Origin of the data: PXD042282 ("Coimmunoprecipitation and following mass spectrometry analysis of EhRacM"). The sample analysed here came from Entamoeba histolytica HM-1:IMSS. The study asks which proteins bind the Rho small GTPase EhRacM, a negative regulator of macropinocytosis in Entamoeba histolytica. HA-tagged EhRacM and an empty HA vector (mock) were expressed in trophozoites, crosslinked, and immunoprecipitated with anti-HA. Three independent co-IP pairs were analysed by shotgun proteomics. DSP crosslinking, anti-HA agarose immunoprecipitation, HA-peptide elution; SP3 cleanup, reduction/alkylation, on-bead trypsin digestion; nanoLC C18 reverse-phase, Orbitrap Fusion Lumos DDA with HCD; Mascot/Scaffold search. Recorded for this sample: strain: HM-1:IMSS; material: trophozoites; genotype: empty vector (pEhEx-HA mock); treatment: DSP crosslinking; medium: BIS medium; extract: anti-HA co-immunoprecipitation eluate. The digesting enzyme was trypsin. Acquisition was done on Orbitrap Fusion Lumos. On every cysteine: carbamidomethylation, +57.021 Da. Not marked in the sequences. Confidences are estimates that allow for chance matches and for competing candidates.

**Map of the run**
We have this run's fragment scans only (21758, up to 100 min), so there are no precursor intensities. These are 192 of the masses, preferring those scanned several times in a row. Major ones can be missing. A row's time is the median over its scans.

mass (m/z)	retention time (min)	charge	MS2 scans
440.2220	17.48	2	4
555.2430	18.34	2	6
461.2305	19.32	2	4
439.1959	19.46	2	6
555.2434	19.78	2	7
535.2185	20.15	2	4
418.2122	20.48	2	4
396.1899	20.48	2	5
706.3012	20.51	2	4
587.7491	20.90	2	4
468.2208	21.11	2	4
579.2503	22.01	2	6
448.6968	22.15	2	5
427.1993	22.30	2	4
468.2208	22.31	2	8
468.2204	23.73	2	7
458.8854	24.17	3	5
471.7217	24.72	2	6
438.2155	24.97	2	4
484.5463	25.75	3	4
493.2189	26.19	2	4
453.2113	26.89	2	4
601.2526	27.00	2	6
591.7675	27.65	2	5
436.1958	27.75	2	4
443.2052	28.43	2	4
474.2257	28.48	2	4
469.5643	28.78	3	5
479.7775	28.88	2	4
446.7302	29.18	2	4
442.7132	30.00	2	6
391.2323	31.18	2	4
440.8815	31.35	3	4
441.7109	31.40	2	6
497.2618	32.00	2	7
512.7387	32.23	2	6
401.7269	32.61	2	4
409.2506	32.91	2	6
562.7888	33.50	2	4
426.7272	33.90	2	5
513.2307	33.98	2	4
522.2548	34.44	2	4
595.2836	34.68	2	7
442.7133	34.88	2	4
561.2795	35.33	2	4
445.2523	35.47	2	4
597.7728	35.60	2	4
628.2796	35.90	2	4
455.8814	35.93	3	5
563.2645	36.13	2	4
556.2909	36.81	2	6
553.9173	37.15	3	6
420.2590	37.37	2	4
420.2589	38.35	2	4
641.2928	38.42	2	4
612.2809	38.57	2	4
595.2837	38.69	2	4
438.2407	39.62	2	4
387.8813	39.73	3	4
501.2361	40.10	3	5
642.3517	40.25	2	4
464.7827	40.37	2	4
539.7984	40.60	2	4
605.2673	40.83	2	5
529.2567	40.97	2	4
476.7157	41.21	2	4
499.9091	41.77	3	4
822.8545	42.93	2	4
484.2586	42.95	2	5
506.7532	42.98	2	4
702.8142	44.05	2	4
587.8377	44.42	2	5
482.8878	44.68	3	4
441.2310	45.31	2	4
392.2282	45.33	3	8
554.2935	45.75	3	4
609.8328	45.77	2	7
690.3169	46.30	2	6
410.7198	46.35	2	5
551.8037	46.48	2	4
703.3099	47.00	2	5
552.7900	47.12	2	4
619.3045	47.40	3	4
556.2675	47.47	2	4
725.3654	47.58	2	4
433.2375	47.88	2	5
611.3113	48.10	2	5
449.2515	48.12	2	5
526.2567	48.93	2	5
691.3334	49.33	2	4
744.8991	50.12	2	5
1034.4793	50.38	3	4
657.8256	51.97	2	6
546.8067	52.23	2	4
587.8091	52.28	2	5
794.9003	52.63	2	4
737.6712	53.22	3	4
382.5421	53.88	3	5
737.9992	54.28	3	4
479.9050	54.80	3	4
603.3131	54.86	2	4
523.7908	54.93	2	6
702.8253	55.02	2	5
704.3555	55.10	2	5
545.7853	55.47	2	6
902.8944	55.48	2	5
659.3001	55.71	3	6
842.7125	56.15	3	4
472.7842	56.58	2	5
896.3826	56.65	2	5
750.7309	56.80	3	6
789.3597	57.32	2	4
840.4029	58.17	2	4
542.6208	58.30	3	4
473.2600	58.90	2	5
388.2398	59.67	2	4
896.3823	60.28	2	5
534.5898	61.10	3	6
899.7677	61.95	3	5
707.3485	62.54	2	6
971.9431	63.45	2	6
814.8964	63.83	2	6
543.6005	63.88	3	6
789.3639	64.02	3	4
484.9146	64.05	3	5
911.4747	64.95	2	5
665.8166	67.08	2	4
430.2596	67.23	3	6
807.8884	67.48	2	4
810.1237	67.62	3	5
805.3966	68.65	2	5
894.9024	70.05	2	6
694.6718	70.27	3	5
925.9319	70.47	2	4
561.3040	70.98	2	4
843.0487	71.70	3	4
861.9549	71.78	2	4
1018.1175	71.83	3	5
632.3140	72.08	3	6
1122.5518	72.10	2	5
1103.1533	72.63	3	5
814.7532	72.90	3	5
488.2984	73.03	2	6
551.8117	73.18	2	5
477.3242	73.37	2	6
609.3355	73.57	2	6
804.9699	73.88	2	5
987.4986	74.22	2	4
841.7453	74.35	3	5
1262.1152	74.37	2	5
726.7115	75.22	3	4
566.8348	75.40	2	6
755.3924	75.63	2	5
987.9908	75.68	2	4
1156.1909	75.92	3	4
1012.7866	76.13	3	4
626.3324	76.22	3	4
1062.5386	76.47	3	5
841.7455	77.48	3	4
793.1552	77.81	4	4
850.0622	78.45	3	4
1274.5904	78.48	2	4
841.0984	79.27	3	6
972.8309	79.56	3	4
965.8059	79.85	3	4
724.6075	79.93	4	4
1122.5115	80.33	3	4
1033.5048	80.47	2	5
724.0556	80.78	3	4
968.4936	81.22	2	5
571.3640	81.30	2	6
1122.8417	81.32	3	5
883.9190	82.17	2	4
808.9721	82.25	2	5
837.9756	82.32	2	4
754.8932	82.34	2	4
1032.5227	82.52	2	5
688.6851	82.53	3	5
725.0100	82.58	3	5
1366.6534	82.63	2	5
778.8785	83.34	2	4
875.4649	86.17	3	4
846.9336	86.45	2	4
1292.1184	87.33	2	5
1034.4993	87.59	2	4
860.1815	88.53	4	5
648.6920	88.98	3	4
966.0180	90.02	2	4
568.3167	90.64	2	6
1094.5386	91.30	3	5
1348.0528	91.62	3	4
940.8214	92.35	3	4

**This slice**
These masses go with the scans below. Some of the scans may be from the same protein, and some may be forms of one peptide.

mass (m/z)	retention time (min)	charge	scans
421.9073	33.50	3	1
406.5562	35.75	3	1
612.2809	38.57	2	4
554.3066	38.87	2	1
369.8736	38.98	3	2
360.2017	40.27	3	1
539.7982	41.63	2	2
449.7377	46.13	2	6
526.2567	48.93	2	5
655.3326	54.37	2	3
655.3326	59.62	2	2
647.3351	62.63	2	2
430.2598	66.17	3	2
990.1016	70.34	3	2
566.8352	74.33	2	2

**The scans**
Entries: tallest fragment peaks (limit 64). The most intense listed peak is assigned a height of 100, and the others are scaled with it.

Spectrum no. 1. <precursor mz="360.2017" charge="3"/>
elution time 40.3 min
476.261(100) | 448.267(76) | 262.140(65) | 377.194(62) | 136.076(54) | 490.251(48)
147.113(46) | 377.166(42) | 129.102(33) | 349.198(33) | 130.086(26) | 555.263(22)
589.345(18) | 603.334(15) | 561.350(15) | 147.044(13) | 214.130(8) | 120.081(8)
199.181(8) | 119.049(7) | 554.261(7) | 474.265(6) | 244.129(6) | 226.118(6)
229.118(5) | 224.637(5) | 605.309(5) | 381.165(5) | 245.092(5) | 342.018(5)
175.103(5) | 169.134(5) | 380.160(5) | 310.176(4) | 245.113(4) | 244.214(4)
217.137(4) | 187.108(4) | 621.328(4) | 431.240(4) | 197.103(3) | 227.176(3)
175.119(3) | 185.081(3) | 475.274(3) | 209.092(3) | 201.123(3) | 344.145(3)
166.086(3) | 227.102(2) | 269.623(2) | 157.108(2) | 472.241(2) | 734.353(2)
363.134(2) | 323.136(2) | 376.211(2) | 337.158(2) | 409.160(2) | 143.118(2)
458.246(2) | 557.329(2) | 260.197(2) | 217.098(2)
Peptide candidates:
1. RGYVIIDDK, probability 99%
From: Putative peroxiredoxin (P19476)
Explained peaks:
129.10  y1-H2O
130.09  y1-NH3
136.08  Y immonium
147.11  y1
197.10  b2-NH3
199.18  internal-II-CO
201.12  internal-ID-CO
214.13  b2
227.18  internal-II
229.12  internal-ID
244.13  y2-H2O
245.11  y2-NH3
262.14  y2
344.15  internal-IDD
349.20  a3
377.17  y3
377.19  b3
448.27  a4
458.25  b4-H2O
472.24  y4-H2O
476.26  b4
490.25  y4
561.35  a5
589.35  b5
603.33  y5

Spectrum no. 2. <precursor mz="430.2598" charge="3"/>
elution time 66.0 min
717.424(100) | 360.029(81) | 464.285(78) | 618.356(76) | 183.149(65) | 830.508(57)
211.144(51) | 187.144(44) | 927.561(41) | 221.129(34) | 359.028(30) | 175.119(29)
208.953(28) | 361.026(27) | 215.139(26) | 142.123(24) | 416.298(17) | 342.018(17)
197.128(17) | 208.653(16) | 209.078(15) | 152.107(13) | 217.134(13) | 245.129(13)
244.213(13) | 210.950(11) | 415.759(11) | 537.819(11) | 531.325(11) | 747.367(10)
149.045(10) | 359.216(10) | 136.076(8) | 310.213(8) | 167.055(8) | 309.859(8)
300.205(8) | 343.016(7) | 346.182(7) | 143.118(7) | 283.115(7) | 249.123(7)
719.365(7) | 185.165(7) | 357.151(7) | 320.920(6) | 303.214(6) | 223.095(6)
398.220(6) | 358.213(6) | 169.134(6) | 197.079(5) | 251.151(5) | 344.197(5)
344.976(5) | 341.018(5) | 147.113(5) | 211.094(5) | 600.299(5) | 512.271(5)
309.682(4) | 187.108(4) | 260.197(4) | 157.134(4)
Peptide candidates:
1. LTFPLVSDIKR, probability 99%
From: Putative peroxiredoxin (P19476)
Explained peaks:
175.12  y1
183.15  internal-PL-CO
187.11  internal-VS
187.14  a2
197.13  b2-H2O
208.65  y3++
211.14  internal-PL
215.14  b2
217.13  internal-FP-CO
221.13  internal-TF-CO
245.13  internal-FP
249.12  internal-TF
303.21  y2
309.68  y5++
309.86  y8+++
310.21  internal-PLV
344.20  b3-H2O
358.21  internal-FPL
359.22  y6++
415.76  y7++
416.30  y3
464.29  y8++
512.27  internal-PLVSD
531.33  y4
537.82  y9++
618.36  y5
717.42  y6
830.51  y7
927.56  y8

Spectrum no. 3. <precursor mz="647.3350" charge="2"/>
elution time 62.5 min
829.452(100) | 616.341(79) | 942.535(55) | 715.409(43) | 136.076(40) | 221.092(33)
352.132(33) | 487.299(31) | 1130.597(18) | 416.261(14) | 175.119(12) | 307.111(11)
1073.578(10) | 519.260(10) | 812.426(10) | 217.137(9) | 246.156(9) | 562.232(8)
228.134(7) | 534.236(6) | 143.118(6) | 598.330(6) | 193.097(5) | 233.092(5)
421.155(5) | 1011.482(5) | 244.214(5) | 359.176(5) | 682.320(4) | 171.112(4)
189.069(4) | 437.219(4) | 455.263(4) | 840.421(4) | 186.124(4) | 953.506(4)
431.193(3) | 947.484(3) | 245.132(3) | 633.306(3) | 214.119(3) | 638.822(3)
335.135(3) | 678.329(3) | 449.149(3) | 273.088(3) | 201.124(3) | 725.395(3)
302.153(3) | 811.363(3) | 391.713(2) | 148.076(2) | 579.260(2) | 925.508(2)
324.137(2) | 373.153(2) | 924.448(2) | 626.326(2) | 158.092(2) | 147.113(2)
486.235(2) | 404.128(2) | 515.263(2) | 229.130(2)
Peptide candidates:
1. YGMLNVEAGIAR, probability 99%
From: Putative peroxiredoxin (P19476)
Explained peaks:
136.08  Y immonium
158.09  y1-NH3
175.12  y1
186.12  internal-NV-CO
189.07  internal-GM
193.10  a2
214.12  internal-NV
217.14  internal-ML-CO
221.09  b2
228.13  internal-LN
229.13  y2-NH3
245.13  internal-ML
246.16  y2
302.15  internal-GML
324.14  a3
352.13  b3
359.18  internal-MLN
416.26  y4
487.30  y5
562.23  b5-NH3
579.26  b5
598.33  y6-H2O
616.34  y6
638.82  p-NH3++
678.33  b6
715.41  y7
812.43  y8-NH3
829.45  y8
925.51  y9-NH3
942.54  y9
1073.58  y10
1130.60  y11
Probable co-eluting peptide: GILSLEYPM(ox)QK/2 at m/z 647.84, with y1 147.11, b2 171.11, y4 519.26, y5 682.32, y6 811.36, y7 924.45, y8 1011.48

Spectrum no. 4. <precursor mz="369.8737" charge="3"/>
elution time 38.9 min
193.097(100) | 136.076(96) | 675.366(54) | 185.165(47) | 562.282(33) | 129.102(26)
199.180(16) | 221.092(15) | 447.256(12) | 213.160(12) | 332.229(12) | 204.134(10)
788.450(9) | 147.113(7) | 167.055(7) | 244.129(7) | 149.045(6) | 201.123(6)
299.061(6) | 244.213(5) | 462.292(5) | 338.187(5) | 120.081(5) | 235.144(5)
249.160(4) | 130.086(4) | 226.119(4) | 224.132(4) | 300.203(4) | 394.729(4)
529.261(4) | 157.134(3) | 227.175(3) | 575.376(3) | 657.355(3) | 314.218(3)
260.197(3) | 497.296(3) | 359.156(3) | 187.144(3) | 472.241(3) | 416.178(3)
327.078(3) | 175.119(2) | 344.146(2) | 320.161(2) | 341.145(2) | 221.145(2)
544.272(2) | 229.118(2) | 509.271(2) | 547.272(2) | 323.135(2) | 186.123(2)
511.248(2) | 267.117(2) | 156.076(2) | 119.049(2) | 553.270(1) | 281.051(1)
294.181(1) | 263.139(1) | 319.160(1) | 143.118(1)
Peptide candidates:
1. GYVIIDDKGK, probability 99%
From: Putative peroxiredoxin (P19476)
Explained peaks:
129.10  y1-H2O
130.09  y1-NH3
136.08  Y immonium
147.11  y1
185.17  internal-VI-CO
186.12  y2-H2O
193.10  a2
199.18  internal-II-CO
201.12  internal-ID-CO
204.13  y2
213.16  internal-VI
221.09  b2
224.13  y4++
227.18  internal-II
229.12  internal-ID
235.14  internal-YV-CO
244.13  internal-DK
263.14  internal-YV
314.22  y3-H2O
320.16  b3
332.23  y3
338.19  y6++
344.15  internal-IDD
359.16  internal-DDK
394.73  y7++
416.18  internal-DDKG
447.26  y4
472.24  internal-IDDK
544.27  y5-H2O
562.28  y5
657.36  y6-H2O
675.37  y6
788.45  y7

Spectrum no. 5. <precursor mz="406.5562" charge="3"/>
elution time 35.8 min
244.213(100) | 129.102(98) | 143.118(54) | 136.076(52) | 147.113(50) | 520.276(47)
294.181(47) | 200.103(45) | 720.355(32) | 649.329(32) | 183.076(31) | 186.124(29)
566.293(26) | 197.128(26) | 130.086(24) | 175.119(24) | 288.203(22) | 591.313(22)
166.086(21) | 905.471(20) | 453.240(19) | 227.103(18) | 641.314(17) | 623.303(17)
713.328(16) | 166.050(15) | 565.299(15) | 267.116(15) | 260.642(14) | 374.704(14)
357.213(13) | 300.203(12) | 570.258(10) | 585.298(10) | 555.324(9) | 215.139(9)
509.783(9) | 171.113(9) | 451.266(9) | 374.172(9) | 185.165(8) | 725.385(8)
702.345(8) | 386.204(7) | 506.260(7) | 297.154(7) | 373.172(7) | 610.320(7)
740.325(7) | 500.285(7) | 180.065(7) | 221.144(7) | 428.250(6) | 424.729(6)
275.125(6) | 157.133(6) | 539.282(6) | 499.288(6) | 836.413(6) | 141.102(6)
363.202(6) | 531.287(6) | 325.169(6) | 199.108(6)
Peptide candidates:
1. AQIGKEAPEFK, probability 99%
From: Putative peroxiredoxin (P19476)
Explained peaks:
129.10  y1-H2O
130.09  y1-NH3
147.11  y1
183.08  b2-NH3
200.10  b2
260.64  y4++
294.18  y2
374.17  internal-PEF
386.20  internal-GKEA
424.73  y7++
428.25  internal-IGKE
453.24  y8++
509.78  y9++
520.28  y4
565.30  y10-NH3++
591.31  y5
610.32  b6-NH3
702.35  y6-H2O
720.36  y6
905.47  y8

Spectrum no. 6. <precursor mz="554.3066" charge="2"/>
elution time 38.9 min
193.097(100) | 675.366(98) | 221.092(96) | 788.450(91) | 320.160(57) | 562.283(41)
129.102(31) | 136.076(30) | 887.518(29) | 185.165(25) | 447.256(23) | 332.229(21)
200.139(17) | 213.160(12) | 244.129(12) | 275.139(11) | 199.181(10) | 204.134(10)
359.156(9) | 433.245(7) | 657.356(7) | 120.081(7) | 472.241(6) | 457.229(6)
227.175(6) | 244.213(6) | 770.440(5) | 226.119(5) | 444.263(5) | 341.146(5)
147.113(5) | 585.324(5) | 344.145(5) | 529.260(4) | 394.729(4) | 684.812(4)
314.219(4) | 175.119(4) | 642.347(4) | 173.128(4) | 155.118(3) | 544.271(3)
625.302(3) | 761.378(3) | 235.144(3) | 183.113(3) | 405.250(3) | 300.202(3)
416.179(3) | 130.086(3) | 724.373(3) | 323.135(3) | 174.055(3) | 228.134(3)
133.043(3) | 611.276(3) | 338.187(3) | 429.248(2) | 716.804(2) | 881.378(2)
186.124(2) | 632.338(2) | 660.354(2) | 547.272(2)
The same neutral mass as scan 4, at another charge and at about the same time. The peaks in common include scan 4's y2, y3, y4, y5, y6, y6++, y7 and y7++.
Peptide candidates:
1. GYVIIDDKGK, probability 99%
From: Putative peroxiredoxin (P19476)
Explained peaks:
129.10  y1-H2O
130.09  y1-NH3
136.08  Y immonium
147.11  y1
185.17  internal-VI-CO
186.12  y2-H2O
193.10  a2
199.18  internal-II-CO
204.13  y2
213.16  internal-VI
221.09  b2
227.18  internal-II
244.13  internal-DK
314.22  y3-H2O
320.16  b3
332.23  y3
338.19  y6++
344.15  internal-IDD
359.16  internal-DDK
394.73  y7++
405.25  a4
416.18  internal-DDKG
429.25  y4-H2O
433.25  b4
444.26  y8++
447.26  y4
457.23  internal-IIDD
472.24  internal-IDDK
544.27  y5-H2O
562.28  y5
657.36  y6-H2O
675.37  y6
770.44  y7-H2O
788.45  y7
887.52  y8

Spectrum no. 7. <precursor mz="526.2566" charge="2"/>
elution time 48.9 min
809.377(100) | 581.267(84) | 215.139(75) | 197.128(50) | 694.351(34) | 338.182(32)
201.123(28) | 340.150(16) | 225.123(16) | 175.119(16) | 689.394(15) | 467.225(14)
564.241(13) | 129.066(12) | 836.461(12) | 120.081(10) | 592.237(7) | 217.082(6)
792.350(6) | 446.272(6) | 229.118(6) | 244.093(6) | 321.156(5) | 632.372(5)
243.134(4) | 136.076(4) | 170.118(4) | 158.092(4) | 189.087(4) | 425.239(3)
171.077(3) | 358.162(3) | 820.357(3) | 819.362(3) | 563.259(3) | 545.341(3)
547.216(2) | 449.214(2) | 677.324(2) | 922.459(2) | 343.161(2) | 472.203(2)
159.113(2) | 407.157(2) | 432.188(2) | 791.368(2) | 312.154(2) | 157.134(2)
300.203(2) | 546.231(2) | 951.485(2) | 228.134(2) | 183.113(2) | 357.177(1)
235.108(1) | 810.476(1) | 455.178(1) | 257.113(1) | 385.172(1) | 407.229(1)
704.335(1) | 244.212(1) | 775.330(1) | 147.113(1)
Peptide candidates:
1. EIDINEYR, probability 99%
From: Putative peroxiredoxin (P19476)
Explained peaks:
136.08  Y immonium
158.09  y1-NH3
175.12  y1
201.12  internal-ID-CO
215.14  a2
225.12  b2-H2O
228.13  internal-IN
229.12  internal-ID
243.13  b2
244.09  internal-NE
321.16  y2-NH3
338.18  y2
340.15  b3-H2O
343.16  internal-DIN
357.18  internal-INE
358.16  b3
407.16  internal-NEY
449.21  y3-H2O
467.23  y3
472.20  internal-DINE
563.26  y4-H2O
564.24  y4-NH3
581.27  y4
677.32  y5-NH3
694.35  y5
791.37  y6-H2O
792.35  y6-NH3
809.38  y6
922.46  y7

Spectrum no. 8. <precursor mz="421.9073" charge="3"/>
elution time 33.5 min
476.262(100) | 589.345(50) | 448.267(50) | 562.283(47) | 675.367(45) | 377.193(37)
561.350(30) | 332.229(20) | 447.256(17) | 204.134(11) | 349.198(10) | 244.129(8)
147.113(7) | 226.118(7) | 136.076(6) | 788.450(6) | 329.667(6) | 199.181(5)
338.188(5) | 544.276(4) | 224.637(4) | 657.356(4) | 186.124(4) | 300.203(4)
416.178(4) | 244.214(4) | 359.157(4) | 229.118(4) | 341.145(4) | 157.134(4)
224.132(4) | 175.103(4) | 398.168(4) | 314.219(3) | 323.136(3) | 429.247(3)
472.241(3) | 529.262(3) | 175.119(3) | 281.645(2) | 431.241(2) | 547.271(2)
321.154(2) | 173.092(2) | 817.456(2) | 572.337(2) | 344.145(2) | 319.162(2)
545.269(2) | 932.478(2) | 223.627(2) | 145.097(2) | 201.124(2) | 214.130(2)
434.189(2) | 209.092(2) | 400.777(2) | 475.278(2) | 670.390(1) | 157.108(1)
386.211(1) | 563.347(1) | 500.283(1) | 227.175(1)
Relative to scan 4, the neutral mass is about 156.10 Da heavier. The peaks in common include that scan's y2, y3, y4, y4++, y5, y6, y6++ and y7. Moved by the same mass: scan 4's b2 to 377.19 (b3 here), b3 to 476.26 (b4 here).
Peptide candidates:
1. RGYVIIDDKGK, probability 99%
From: Putative peroxiredoxin (P19476)
Explained peaks:
136.08  Y immonium
147.11  y1
186.12  y2-H2O
199.18  internal-II-CO
201.12  internal-ID-CO
204.13  y2
214.13  b2
224.13  y4++
227.18  internal-II
229.12  internal-ID
244.13  internal-DK
281.65  y5++
314.22  y3-H2O
332.23  y3
338.19  y6++
344.15  internal-IDD
349.20  a3
359.16  internal-DDK
377.19  b3
416.18  internal-DDKG
429.25  y4-H2O
447.26  y4
448.27  a4
472.24  internal-IDDK
476.26  b4
544.28  y5-H2O
561.35  a5
562.28  y5
589.35  b5
657.36  y6-H2O
675.37  y6
788.45  y7
817.46  b7
932.48  b8

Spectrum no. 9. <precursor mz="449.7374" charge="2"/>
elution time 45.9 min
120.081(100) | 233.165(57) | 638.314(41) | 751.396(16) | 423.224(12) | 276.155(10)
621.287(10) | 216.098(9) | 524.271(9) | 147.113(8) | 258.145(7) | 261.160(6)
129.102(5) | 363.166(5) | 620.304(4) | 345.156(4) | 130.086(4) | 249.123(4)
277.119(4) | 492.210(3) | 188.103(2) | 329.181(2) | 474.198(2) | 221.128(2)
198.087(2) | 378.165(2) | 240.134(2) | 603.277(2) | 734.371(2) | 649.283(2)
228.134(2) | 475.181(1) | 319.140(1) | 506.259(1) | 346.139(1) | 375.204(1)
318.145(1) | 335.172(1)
Peptide candidates:
1. FINTFEK, probability 99%
From: Putative peroxiredoxin (P19476)
Explained peaks:
120.08  F immonium
129.10  y1-H2O
130.09  y1-NH3
147.11  y1
188.10  internal-NT-CO
198.09  internal-NT-H2O
216.10  internal-NT
221.13  internal-TF-CO
228.13  internal-IN
233.17  a2
249.12  internal-TF
258.15  y2-H2O
261.16  b2
276.16  y2
277.12  internal-FE
329.18  internal-INT
345.16  internal-NTF-H2O
363.17  internal-NTF
375.20  b3
378.17  internal-TFE
423.22  y3
492.21  internal-NTFE
506.26  y4-H2O
524.27  y4
620.30  y5-H2O
621.29  y5-NH3
638.31  y5
734.37  y6-NH3
751.40  y6

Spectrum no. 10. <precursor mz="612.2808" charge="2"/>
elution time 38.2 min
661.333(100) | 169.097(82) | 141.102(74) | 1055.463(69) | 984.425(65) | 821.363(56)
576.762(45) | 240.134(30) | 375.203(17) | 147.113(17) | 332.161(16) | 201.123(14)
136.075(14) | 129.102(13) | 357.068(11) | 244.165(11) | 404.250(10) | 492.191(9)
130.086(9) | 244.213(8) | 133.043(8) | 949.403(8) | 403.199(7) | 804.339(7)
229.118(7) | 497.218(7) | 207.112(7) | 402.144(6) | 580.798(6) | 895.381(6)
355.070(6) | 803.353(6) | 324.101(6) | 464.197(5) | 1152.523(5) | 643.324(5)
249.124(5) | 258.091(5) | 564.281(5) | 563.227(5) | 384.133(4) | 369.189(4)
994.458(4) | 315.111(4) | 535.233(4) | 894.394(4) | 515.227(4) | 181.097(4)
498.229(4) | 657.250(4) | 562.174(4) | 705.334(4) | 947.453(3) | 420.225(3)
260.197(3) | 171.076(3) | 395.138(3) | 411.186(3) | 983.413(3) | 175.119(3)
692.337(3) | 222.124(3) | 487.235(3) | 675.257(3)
Peptide candidates:
1. APAYCPCGSIK, probability 99%
From: Putative peroxiredoxin (P19476)
Explained peaks:
129.10  y1-H2O
130.09  y1-NH3
133.04  C(cam) immonium
136.08  Y immonium
141.10  a2
147.11  y1
169.10  b2
201.12  internal-SI
222.12  b3-H2O
240.13  b3
258.09  internal-CP
260.20  y2
315.11  internal-PCG
324.10  internal-YC
332.16  internal-PAY
375.20  a4
395.14  internal-AYC
402.14  internal-PCGS
403.20  b4
404.25  y4
411.19  y7++
492.19  internal-PAYC
515.23  internal-PCGSI
535.23  a5
563.23  b5
564.28  y5
576.76  y10++
643.32  y6-H2O
661.33  y6
803.35  y7-H2O
804.34  y7-NH3
821.36  y7
984.43  y8
1055.46  y9
1152.52  y10

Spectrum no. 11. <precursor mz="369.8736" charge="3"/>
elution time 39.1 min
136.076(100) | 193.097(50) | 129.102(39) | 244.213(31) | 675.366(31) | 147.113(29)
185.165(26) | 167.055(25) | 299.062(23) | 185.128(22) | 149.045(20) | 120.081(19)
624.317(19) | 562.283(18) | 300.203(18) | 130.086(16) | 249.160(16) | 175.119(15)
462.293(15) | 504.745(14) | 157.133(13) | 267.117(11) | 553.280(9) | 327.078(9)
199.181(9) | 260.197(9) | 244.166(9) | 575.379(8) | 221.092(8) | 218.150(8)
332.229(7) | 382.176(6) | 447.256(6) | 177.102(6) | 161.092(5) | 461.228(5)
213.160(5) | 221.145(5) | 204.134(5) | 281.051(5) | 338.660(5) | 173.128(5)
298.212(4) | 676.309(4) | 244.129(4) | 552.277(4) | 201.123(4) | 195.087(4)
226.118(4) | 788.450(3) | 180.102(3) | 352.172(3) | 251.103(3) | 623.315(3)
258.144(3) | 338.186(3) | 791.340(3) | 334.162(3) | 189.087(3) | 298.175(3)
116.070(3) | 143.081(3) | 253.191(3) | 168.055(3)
Same precursor as scan 4 and at about the same time. The peaks in common include that scan's y1, y2, y3, y4, y5, y6, y6++ and y7.
Peptide candidates:
1. GYVIIDDKGK, probability 99%
From: Putative peroxiredoxin (P19476)
Explained peaks:
129.10  y1-H2O
130.09  y1-NH3
136.08  Y immonium
147.11  y1
193.10  a2
204.13  y2
221.09  b2
332.23  y3
338.19  y6++
447.26  y4
562.28  y5
675.37  y6
788.45  y7

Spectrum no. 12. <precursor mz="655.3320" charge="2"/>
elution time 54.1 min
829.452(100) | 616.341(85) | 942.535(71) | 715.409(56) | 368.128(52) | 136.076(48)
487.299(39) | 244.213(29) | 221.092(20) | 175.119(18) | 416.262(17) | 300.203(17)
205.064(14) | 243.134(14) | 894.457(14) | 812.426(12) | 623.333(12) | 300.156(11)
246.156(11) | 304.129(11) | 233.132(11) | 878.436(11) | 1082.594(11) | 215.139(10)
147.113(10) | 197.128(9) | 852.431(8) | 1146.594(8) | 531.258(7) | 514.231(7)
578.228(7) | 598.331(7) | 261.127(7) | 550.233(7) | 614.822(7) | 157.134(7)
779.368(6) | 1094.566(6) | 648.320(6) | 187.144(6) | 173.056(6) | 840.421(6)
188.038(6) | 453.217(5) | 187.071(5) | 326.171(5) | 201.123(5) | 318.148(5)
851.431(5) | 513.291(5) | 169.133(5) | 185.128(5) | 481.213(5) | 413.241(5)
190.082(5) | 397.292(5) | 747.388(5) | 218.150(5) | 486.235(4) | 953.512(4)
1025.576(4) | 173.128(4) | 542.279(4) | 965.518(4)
Relative to scan 3, the neutral mass is about 15.99 Da heavier. The peaks in common include that scan's y1, y2, y4, y5, y6, y7, y8 and y9. Shifted by that mass: scan 3's b3 to 368.13, y11 to 1146.59.
Peptide candidates:
1. YGM(ox)LNVEAGIAR, probability 99%
From: Putative peroxiredoxin (P19476)
Explained peaks:
136.08  Y immonium
157.13  internal-IA-CO
175.12  y1
185.13  internal-IA
205.06  internal-GM(ox)
221.09  b2
233.13  internal-M(ox)L-CO
246.16  y2
261.13  internal-M(ox)L
300.16  internal-VEA
304.13  b3-CH4SO
318.15  internal-GM(ox)L
368.13  b3
416.26  y4
453.22  a4
481.21  b4
487.30  y5
531.26  b5-CH4SO
578.23  b5-NH3
598.33  y6-H2O
616.34  y6
623.33  p-CH4SO++
715.41  y7
812.43  y8-NH3
829.45  y8
942.54  y9
1025.58  y10-CH4SO
1082.59  y11-CH4SO
1146.59  y11

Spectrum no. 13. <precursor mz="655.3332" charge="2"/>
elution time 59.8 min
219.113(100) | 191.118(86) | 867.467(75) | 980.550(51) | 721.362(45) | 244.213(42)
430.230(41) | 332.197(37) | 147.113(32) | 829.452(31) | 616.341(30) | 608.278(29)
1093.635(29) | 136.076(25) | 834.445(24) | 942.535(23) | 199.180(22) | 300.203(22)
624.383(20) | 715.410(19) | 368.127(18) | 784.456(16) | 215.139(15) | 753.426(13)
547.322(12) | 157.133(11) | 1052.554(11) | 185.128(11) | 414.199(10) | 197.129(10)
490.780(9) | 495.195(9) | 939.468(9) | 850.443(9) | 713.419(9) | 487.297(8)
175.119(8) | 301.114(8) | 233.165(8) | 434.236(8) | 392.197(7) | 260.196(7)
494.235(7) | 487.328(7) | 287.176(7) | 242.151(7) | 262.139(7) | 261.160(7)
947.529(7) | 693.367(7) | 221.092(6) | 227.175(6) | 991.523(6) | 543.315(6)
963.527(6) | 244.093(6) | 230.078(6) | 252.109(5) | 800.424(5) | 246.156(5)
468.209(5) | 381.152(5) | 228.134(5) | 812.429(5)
Same precursor as scan 12, but 6 min later. The peaks in common include scan 12's b3, y1, y2, y5, y6, y7, y8 and y9.
Peptide candidates:
1. YGM(ox)LNVEAGIAR, probability 99%
From: Putative peroxiredoxin (P19476)
Explained peaks:
136.08  Y immonium
175.12  y1
221.09  b2
246.16  y2
368.13  b3
487.30  y5
616.34  y6
715.41  y7
812.43  y8-NH3
829.45  y8
942.54  y9
Probable co-eluting peptide: IANDIAAVIPADK/2 at m/z 655.87, with y1 147.11, b2 185.13, y2 262.14, b4 414.20, y4 430.23, y5 543.32, y7 713.42, y8 784.46

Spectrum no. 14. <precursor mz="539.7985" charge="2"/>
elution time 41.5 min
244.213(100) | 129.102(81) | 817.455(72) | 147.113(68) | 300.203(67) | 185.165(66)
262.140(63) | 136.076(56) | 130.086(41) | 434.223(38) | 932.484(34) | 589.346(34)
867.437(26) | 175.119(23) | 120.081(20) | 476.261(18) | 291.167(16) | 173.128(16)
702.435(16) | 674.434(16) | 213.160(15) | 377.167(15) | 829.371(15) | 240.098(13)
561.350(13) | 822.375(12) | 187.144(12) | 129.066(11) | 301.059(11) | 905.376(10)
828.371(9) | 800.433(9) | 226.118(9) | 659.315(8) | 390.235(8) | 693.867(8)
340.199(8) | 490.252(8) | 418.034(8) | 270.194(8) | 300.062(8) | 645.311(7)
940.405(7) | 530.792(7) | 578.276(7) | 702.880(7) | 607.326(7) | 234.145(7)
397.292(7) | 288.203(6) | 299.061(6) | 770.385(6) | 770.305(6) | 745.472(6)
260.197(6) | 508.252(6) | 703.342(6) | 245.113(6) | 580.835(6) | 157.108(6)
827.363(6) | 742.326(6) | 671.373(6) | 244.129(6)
Same neutral mass as scan 1, at another charge. Recurring here: that scan's b4, b5, y1, y2, y3 and y4.
Peptide candidates:
1. RGYVIIDDK, probability 99%
From: Putative peroxiredoxin (P19476)
Explained peaks:
129.10  y1-H2O
130.09  y1-NH3
136.08  Y immonium
147.11  y1
244.13  y2-H2O
245.11  y2-NH3
262.14  y2
377.17  y3
476.26  b4
490.25  y4
530.79  p-H2O++
561.35  a5
589.35  b5
674.43  a6
702.44  b6
800.43  b7-NH3
817.46  b7
932.48  b8

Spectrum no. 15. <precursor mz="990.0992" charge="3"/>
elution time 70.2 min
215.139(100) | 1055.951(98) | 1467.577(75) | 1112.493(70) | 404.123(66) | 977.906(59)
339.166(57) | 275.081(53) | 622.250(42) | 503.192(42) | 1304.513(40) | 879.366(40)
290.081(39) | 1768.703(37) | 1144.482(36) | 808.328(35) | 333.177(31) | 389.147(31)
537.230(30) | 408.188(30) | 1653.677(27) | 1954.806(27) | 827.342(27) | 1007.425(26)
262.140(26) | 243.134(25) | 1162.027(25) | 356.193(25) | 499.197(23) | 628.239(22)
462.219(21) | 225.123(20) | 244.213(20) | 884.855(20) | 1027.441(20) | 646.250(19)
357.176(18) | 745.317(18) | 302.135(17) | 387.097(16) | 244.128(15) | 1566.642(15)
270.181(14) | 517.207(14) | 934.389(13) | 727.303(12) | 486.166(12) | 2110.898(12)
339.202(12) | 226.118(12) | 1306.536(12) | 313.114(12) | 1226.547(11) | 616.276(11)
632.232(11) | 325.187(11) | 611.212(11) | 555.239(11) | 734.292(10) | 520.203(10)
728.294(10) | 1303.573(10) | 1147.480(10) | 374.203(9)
Peptide candidates:
1. EINCEVIGVSVDSVYCHQAWCEADK, probability 99%
From: Putative peroxiredoxin (P19476)
Explained peaks:
215.14  a2
225.12  b2-H2O
243.13  b2
244.13  y2-H2O
262.14  y2
270.18  internal-VIG
275.08  internal-NC
290.08  internal-CE
302.14  internal-SVD
333.18  y3
339.17  b3-H2O
357.18  b3
389.15  internal-CEV
404.12  internal-NCE
462.22  y4
499.20  b4-H2O
503.19  internal-NCEV
517.21  b4
622.25  y5
628.24  b5-H2O
646.25  b5
727.30  b6-H2O
728.29  b6-NH3
734.29  y11++
745.32  b6
808.33  y6
827.34  y13++
879.37  y7
884.86  y14++
934.39  y15++
977.91  y16++
1007.43  y8
1027.44  y17++
1055.95  y18++
1112.49  y19++
1144.48  y9
1162.03  y20++
1226.55  y21++
1304.51  y10
1467.58  y11
1566.64  y12
1653.68  y13
1768.70  y14
1954.81  y16
2110.90  y18

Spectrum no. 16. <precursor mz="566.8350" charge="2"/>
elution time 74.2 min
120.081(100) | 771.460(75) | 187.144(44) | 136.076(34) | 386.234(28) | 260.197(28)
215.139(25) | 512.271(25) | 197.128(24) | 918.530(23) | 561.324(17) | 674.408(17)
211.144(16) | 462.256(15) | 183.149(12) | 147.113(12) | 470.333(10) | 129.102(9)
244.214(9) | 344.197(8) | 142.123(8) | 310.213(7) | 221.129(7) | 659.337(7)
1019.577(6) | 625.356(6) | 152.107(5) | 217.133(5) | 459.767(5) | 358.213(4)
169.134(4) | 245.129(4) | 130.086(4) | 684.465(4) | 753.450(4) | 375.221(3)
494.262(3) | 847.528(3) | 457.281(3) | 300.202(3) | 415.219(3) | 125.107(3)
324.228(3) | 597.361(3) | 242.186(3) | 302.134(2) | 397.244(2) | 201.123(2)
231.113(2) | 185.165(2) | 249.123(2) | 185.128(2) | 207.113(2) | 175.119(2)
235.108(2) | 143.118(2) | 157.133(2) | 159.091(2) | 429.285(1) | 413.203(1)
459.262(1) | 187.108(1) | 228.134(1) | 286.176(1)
Relative to scan 2, the neutral mass is about 156.10 Da lighter. The peaks in common include scan 2's b2. Shifted by that mass: scan 2's y2 to 147.11 (y1 here), y3 to 260.20 (y2 here), y4 to 375.22 (y3 here), y5 to 462.26 (y4 here), y6 to 561.32 (y5 here).
Peptide candidates:
1. LTFPLVSDIK, probability 99%
From: Putative peroxiredoxin (P19476)
Explained peaks:
120.08  F immonium
129.10  y1-H2O
130.09  y1-NH3
147.11  y1
183.15  internal-PL-CO
187.11  internal-VS
187.14  a2
197.13  b2-H2O
211.14  internal-PL
215.14  b2
217.13  internal-FP-CO
221.13  internal-TF-CO
231.11  internal-TF-H2O
242.19  y2-H2O
245.13  internal-FP
249.12  internal-TF
260.20  y2
302.13  internal-VSD
310.21  internal-PLV
344.20  b3-H2O
358.21  internal-FPL
375.22  y3
386.23  y7++
397.24  internal-PLVS
415.22  internal-LVSD
457.28  internal-FPLV
459.26  b4
459.77  y8++
462.26  y4
512.27  internal-PLVSD
561.32  y5
625.36  internal-PLVSDI
674.41  y6
753.45  y7-H2O
771.46  y7
918.53  y8
1019.58  y9

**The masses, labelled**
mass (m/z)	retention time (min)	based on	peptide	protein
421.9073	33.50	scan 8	RGYVIIDDKGK	Putative peroxiredoxin (P19476)
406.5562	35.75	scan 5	AQIGKEAPEFK	Putative peroxiredoxin (P19476)
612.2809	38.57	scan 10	APAYCPCGSIK	Putative peroxiredoxin (P19476)
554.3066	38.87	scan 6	GYVIIDDKGK	Putative peroxiredoxin (P19476)
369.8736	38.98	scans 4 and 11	GYVIIDDKGK	Putative peroxiredoxin (P19476)
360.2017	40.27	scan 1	RGYVIIDDK	Putative peroxiredoxin (P19476)
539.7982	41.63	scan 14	RGYVIIDDK	Putative peroxiredoxin (P19476)
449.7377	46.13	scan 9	FINTFEK	Putative peroxiredoxin (P19476)
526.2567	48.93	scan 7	EIDINEYR	Putative peroxiredoxin (P19476)
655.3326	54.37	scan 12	YGM(ox)LNVEAGIAR	Putative peroxiredoxin (P19476)
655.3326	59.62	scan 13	YGM(ox)LNVEAGIAR	Putative peroxiredoxin (P19476)
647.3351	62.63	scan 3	YGMLNVEAGIAR	Putative peroxiredoxin (P19476)
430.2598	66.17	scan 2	LTFPLVSDIKR	Putative peroxiredoxin (P19476)
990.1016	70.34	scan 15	EINCEVIGVSVDSVYCHQAWCEADK	Putative peroxiredoxin (P19476)
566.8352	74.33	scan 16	LTFPLVSDIK	Putative peroxiredoxin (P19476)

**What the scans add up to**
- Scans 1, 2, 3, 4, 5, 6, 7, 8, 9, 10, 11, 12, 13, 14, 15 and 16: 11 peptides of Putative peroxiredoxin (P19476). These scans cover residues 34-70, 103-127, 135-145 and 151-173 of its 233 residues.